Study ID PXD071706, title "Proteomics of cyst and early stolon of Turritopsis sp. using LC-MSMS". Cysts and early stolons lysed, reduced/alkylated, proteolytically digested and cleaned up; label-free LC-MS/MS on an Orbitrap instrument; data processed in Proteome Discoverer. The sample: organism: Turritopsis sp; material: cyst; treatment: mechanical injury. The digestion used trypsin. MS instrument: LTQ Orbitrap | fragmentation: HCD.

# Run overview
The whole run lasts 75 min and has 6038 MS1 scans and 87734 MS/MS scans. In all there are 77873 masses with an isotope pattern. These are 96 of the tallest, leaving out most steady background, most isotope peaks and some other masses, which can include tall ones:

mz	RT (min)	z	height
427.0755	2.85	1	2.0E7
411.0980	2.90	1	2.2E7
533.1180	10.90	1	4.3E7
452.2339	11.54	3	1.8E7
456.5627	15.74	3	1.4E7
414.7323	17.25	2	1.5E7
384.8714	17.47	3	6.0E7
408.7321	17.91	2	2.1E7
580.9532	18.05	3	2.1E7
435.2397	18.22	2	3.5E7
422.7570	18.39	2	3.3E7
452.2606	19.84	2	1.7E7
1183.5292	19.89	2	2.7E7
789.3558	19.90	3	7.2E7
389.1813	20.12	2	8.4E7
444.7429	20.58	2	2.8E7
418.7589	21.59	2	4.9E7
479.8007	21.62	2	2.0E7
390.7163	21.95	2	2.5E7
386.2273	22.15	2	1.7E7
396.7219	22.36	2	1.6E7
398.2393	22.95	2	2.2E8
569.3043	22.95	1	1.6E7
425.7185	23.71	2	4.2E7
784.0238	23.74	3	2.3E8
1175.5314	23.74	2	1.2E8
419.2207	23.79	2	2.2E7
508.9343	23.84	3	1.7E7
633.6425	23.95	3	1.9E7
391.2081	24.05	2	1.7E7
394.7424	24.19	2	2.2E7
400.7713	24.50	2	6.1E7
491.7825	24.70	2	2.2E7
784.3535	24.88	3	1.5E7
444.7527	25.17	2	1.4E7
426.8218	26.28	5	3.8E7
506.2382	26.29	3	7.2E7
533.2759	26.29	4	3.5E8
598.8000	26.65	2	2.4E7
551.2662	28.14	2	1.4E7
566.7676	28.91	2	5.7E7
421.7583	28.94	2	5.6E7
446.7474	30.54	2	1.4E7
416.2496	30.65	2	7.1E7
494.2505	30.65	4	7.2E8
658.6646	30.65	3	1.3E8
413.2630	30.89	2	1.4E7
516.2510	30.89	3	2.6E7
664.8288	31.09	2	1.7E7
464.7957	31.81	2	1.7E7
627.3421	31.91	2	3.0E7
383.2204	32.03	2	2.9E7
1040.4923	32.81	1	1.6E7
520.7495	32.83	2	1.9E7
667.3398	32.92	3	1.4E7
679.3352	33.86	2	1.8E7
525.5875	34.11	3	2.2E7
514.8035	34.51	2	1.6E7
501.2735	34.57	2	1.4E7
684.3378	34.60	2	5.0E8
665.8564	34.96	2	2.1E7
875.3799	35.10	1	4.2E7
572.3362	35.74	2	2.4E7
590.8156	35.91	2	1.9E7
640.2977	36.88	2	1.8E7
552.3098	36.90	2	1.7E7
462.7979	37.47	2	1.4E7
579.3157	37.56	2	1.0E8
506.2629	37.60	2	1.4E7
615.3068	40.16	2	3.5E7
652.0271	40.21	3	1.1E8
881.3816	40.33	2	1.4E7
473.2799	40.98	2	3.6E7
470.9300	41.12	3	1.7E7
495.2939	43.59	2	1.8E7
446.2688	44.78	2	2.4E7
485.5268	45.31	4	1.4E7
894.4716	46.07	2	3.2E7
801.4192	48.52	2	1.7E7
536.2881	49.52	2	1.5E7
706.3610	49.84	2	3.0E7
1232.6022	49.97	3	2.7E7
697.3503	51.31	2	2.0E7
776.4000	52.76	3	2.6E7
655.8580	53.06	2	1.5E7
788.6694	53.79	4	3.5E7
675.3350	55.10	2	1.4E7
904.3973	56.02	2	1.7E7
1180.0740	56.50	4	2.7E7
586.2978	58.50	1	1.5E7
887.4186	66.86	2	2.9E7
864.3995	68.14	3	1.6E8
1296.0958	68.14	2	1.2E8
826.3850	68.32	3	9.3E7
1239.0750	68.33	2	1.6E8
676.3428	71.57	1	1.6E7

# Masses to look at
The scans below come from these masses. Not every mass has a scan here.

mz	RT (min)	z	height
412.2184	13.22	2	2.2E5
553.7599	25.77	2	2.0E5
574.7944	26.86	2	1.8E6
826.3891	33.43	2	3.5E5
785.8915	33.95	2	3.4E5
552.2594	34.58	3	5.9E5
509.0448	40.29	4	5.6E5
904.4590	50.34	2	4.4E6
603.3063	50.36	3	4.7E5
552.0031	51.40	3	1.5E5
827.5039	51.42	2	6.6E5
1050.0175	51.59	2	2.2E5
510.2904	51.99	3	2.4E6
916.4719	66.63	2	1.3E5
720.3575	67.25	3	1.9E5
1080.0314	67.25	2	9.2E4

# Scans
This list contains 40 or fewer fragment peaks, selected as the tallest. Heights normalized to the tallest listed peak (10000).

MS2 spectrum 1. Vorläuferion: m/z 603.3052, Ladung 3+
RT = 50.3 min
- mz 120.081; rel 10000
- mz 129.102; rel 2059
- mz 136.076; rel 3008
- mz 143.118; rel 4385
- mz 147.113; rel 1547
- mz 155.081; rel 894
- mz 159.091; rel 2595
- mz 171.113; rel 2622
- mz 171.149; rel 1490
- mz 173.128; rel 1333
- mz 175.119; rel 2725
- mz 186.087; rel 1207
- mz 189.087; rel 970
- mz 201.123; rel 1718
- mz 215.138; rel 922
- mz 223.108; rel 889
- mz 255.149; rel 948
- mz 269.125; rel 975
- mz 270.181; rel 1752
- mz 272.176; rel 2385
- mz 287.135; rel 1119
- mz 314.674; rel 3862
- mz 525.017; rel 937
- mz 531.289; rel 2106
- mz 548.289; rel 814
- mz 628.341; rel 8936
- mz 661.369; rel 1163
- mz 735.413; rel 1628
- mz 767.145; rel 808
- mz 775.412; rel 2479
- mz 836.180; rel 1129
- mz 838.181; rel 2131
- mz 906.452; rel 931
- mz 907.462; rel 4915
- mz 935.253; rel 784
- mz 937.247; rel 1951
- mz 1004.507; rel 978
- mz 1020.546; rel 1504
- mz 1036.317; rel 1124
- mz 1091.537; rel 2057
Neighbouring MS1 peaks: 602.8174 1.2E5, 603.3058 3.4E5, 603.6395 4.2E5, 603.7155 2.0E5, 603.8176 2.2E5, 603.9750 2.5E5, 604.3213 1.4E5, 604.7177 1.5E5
Interpreted peaks:
ion	m/z
immonium F	120.081
internal GI-CO	143.118
internal PG	155.081
internal GI	171.113
internal TV-CO	173.128
y(1)	175.119
b(2)	186.087
internal TV	201.123
b(3)-H2O	269.125
b(3)	287.135
y(6)²⁺	314.674
y(5)	531.289
y(6)	628.341
y(7)	775.412
y(8)	906.452
Candidate: ANTVLSGGTTMFPGIADR
Conf.: probable

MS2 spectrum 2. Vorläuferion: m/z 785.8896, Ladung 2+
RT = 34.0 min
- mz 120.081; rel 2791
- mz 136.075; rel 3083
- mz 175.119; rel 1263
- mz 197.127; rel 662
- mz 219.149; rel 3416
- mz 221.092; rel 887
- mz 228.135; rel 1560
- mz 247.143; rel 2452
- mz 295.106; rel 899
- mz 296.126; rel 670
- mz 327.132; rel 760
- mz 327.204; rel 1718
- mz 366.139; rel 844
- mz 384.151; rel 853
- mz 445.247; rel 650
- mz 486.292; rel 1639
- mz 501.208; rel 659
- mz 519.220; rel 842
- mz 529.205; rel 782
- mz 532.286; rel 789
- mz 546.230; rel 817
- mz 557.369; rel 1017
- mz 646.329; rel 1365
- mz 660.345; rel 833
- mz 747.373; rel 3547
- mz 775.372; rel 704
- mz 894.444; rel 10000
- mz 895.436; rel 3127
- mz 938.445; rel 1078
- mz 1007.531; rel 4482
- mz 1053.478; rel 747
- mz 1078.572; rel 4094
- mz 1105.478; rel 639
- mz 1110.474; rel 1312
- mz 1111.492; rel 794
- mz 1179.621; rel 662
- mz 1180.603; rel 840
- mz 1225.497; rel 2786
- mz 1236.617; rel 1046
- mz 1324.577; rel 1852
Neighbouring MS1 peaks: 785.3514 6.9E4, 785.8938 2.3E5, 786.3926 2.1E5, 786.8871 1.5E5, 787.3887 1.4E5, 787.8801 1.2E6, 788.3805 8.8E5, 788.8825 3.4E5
Interpreted peaks:
ion	m/z
immonium F	120.081
immonium Y	136.075
y(1)	175.119
b(2)	221.092
y(5)	445.247
y(6)	532.286
b(6)-H2O	546.230
y(7)	646.329
y(8)	747.373
y(9)	894.444
y(10)	1007.531
y(11)	1078.572
y(12)	1179.621
y(13)	1236.617
Candidate: YGNGTAIFTNSGAAAR
Conf.: confident

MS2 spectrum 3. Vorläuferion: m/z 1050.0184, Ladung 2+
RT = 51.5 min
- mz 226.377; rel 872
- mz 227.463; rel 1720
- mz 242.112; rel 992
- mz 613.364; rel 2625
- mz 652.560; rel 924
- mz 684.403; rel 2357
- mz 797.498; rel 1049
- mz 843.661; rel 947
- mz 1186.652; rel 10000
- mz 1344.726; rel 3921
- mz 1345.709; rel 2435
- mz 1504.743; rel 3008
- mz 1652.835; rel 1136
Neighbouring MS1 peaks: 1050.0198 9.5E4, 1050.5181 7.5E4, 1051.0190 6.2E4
Interpreted peaks:
ion	m/z
b(3)-H2O	242.112
y(5)	613.364
y(6)	684.403
y(7)	797.498
y(10)	1186.652
y(12)	1344.726
y(13)	1504.743
Candidate: GTTSTFC[Carbamidomethyl]GTPEYLAPEVLR
Conf.: probable

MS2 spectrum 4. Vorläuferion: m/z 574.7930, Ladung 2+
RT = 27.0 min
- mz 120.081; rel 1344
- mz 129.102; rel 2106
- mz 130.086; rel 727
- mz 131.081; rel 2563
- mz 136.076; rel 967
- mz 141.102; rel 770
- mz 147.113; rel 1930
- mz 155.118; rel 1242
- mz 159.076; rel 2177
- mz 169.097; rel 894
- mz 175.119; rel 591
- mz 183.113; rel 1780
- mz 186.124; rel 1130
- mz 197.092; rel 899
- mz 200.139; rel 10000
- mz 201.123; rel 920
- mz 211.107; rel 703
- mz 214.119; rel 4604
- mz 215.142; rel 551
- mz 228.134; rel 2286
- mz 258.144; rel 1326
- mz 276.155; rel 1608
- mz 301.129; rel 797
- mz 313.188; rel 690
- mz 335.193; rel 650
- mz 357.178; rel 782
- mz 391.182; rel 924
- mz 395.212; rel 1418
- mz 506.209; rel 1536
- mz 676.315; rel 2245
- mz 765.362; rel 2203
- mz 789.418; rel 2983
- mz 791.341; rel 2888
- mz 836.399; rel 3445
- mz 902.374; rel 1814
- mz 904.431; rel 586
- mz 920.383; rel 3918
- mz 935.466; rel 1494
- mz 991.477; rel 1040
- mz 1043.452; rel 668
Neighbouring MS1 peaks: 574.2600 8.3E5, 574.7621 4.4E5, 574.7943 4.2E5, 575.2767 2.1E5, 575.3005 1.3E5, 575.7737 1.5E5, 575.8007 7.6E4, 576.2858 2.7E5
Interpreted peaks: no assignments
Candidate: unknown

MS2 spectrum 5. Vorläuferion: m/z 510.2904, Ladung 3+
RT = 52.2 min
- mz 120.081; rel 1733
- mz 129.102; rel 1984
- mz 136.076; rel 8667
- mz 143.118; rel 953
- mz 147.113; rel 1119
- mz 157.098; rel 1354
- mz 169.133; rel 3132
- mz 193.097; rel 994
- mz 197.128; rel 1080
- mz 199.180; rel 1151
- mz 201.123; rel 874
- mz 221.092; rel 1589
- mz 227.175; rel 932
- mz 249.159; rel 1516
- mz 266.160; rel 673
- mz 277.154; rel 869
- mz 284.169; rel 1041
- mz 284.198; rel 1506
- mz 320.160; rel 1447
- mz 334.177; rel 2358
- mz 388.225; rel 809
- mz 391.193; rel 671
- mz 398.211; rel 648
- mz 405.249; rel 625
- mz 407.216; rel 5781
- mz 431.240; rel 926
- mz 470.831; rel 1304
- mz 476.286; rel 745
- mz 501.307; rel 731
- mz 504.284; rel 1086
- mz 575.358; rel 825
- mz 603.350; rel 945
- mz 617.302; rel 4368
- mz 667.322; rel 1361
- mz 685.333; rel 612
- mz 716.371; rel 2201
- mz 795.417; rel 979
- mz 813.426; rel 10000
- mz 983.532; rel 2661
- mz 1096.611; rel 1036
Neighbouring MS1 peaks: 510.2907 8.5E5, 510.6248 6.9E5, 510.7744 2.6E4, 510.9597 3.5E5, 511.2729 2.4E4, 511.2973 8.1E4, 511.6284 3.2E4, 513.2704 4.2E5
Interpreted peaks:
ion	m/z
immonium F	120.081
a(2)	129.102
immonium Y	136.076
y(1)	147.113
b(2)	157.098
internal PV-CO	169.133
internal GY-CO	193.097
internal PV	197.128
internal LL-CO	199.180
internal GY	221.092
internal LL	227.175
internal YL-CO	249.159
y(2)-H2O	266.160
internal YL	277.154
y(2)	284.169
internal LLG	284.198
b(3)	320.160
internal GYL	334.177
y(7)-H2O²⁺	398.211
y(7)²⁺	407.216
y(3)	431.240
prec-H2O³⁺	504.284
a(6)	575.358
b(6)	603.350
y(5)	617.302
internal PVGEFH	667.322
y(6)	716.371
y(7)-H2O	795.417
y(7)	813.426
y(9)	983.532
y(10)	1096.611
Candidate: VGYLLGIPVGEFHK
Conf.: confident

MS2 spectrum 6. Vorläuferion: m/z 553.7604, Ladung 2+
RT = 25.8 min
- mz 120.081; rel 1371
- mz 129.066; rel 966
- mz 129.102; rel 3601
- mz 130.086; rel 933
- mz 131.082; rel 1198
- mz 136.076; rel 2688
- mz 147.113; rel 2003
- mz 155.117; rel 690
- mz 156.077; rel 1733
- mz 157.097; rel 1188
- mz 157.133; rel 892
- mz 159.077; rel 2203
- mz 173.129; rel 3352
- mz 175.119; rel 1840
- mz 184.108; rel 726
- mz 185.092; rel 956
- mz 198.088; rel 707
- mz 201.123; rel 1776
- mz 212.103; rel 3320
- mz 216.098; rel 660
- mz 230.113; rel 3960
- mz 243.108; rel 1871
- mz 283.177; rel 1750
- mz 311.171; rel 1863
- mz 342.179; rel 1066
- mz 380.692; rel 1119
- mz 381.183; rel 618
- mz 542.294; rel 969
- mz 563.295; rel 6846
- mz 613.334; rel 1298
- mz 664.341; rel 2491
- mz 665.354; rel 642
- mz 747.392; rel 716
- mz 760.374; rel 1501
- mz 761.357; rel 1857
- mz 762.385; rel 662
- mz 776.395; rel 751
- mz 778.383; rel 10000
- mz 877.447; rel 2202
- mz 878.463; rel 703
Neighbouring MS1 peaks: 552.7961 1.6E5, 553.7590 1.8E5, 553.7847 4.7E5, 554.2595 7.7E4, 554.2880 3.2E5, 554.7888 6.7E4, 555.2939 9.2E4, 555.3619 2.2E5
Interpreted peaks:
ion	m/z
a(2)	131.082
immonium Y	136.076
y(1)	156.077
b(2)	159.077
b(3)-H2O	198.088
b(3)	216.098
y(2)	243.108
y(3)	342.179
y(5)	542.294
y(6)	613.334
y(7)	776.395
Candidate: ASGDYATVVSH
Conf.: confident

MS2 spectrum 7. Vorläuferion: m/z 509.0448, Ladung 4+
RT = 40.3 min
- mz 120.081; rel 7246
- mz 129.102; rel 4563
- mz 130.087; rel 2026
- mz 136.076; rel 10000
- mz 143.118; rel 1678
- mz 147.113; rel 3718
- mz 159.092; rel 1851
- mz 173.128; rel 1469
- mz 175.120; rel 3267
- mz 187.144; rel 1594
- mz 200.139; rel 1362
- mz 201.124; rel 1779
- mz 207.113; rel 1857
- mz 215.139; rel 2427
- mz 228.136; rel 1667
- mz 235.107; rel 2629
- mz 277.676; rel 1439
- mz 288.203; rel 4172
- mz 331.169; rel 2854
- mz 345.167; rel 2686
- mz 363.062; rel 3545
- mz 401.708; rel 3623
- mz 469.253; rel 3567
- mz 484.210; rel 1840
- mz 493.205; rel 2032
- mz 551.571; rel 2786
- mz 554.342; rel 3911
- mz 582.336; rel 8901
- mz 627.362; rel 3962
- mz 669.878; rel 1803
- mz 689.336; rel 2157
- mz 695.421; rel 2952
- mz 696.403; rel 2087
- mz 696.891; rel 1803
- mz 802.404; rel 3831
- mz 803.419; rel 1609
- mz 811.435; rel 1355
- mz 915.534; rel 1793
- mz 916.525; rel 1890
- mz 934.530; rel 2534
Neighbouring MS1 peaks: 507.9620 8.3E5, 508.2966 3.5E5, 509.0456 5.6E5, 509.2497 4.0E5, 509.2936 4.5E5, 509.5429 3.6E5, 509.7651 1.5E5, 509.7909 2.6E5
Interpreted peaks:
ion	m/z
immonium F	120.081
y(1)-H2O	129.102
y(1)-NH3	130.087
immonium Y	136.076
y(1)	147.113
internal AVG	228.136
b(4)	469.253
a(5)	554.342
b(5)	582.336
y(5)	627.362
b(6)	695.421
y(8)	934.530
Candidate: TRPNILYAAVGIHPHFVK
Conf.: probable

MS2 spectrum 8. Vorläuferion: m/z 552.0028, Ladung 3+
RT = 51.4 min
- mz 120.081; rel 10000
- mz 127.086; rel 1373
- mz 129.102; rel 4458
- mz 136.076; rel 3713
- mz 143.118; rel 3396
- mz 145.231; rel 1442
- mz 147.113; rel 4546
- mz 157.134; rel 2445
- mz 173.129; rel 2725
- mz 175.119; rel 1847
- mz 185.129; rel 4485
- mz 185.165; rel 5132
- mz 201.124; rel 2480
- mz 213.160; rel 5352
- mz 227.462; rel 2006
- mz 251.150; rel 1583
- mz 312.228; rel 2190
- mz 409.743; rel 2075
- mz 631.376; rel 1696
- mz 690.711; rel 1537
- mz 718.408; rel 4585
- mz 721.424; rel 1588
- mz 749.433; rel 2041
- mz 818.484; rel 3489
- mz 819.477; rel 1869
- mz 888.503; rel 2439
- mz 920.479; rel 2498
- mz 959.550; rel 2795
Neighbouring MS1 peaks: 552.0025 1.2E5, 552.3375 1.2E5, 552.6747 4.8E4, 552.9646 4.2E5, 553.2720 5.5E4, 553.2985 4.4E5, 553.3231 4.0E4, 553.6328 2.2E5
Interpreted peaks:
ion	m/z
y(1)-H2O	129.102
y(1)	147.113
a(2)	185.165
y(2)-NH3	201.124
b(2)	213.160
b(3)	312.228
y(6)	631.376
y(7)	718.408
y(16)²⁺	721.424
y(9)	888.503
y(10)	959.550
Candidate: VLVIGGGVAGLSAIQTAK
Conf.: probable

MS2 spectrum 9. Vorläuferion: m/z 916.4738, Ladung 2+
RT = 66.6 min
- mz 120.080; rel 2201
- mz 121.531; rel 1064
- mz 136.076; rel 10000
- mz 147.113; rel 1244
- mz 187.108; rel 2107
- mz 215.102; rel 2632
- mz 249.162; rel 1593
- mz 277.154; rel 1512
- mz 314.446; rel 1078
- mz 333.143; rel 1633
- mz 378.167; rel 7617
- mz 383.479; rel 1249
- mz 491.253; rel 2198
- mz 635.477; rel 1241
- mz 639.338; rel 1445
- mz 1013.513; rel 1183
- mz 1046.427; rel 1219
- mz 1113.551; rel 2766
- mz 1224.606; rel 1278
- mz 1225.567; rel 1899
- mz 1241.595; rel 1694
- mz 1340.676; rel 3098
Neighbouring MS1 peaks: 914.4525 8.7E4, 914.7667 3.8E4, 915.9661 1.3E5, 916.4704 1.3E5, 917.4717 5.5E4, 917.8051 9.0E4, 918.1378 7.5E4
Interpreted peaks:
ion	m/z
immonium Y	136.076
y(1)	147.113
a(2)	187.108
b(2)	215.102
internal YI-CO	249.162
internal YI	277.154
b(3)	378.167
b(4)	491.253
y(5)	639.338
y(9)	1113.551
y(10)	1241.595
y(11)	1340.676
Candidate: DVYIVQTLMETDLYK with an M+1 precursor
Conf.: confident

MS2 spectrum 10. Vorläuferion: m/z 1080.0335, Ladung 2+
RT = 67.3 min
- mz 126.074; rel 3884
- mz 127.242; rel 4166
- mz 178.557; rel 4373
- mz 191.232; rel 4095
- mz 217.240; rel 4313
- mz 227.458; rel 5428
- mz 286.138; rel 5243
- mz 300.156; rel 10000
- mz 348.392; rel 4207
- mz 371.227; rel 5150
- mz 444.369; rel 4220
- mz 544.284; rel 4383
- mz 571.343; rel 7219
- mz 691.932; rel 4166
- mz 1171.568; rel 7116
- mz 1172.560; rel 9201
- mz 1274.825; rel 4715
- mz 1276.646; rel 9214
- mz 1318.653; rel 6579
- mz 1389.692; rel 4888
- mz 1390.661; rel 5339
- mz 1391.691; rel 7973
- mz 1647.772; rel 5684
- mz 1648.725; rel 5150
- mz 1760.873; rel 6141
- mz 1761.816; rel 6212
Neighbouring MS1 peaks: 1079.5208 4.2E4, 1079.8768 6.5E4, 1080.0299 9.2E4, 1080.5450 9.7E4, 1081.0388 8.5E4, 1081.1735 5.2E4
Interpreted peaks:
ion	m/z
b(3)	300.156
y(9)	1171.568
y(10)	1318.653
y(11)	1389.692
y(13)	1647.772
y(14)	1760.873
Candidate: IADVLEEAFYEEGEYIIR
Conf.: probable

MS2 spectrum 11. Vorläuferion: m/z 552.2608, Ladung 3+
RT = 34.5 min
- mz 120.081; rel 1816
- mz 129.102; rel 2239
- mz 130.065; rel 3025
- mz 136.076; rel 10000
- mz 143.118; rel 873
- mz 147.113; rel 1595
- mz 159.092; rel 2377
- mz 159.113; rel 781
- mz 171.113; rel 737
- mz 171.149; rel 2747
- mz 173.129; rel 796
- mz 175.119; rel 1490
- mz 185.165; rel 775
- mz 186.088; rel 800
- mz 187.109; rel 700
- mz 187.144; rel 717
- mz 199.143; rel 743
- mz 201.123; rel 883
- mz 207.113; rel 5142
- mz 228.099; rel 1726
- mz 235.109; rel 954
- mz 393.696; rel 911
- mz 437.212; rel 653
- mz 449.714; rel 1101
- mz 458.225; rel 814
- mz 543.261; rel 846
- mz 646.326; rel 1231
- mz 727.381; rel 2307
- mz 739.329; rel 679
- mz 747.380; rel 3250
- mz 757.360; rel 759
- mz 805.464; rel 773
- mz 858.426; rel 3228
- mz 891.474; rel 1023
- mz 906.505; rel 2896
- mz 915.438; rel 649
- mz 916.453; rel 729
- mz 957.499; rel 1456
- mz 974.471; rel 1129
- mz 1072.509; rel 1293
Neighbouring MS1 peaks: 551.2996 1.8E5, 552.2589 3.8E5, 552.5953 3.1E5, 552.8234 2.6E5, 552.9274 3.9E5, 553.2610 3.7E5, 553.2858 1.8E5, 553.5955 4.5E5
Interpreted peaks:
ion	m/z
immonium Y	136.076
y(1)	175.119
internal GGA	186.088
a(2)	207.113
b(2)	235.109
y(6)	727.381
y(7)	858.426
y(8)	957.499
y(9)	1072.509
Candidate: AYGGAYDVMSSQHLR
Conf.: probable

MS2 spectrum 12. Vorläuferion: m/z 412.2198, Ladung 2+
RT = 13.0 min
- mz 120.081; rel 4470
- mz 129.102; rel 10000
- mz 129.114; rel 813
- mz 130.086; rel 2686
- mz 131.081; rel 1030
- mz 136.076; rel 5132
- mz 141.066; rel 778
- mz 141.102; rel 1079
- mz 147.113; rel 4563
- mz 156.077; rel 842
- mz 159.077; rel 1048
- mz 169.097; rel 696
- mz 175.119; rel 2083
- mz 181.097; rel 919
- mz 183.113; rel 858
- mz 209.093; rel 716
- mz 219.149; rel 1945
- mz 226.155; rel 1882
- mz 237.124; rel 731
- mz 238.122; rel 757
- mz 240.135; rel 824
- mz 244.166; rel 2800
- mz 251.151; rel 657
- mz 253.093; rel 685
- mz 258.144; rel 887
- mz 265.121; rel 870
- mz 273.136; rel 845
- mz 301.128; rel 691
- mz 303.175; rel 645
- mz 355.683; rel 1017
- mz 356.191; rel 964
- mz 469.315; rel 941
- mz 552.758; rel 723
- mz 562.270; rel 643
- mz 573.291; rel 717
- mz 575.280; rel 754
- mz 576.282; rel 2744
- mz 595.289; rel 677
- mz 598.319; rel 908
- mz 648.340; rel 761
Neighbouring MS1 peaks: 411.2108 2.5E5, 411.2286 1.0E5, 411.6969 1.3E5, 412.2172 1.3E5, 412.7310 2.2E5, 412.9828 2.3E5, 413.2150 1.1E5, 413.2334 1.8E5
Interpreted peaks: no assignments
Candidate: unassigned

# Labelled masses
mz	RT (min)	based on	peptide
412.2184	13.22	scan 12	not assigned
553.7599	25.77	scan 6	ASGDYATVVSH
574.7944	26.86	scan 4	not assigned
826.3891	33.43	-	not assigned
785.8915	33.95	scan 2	YGNGTAIFTNSGAAAR
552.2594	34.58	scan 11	AYGGAYDVMSSQHLR
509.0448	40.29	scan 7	TRPNILYAAVGIHPHFVK
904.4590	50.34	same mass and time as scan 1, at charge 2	ANTVLSGGTTMFPGIADR
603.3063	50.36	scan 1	ANTVLSGGTTMFPGIADR
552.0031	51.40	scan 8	VLVIGGGVAGLSAIQTAK
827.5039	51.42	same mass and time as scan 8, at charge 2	VLVIGGGVAGLSAIQTAK
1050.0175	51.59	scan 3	GTTSTFC[Carbamidomethyl]GTPEYLAPEVLR
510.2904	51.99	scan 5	VGYLLGIPVGEFHK
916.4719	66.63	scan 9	DVYIVQTLMETDLYK with an M+1 precursor
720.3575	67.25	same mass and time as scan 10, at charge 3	IADVLEEAFYEEGEYIIR
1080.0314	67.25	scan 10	IADVLEEAFYEEGEYIIR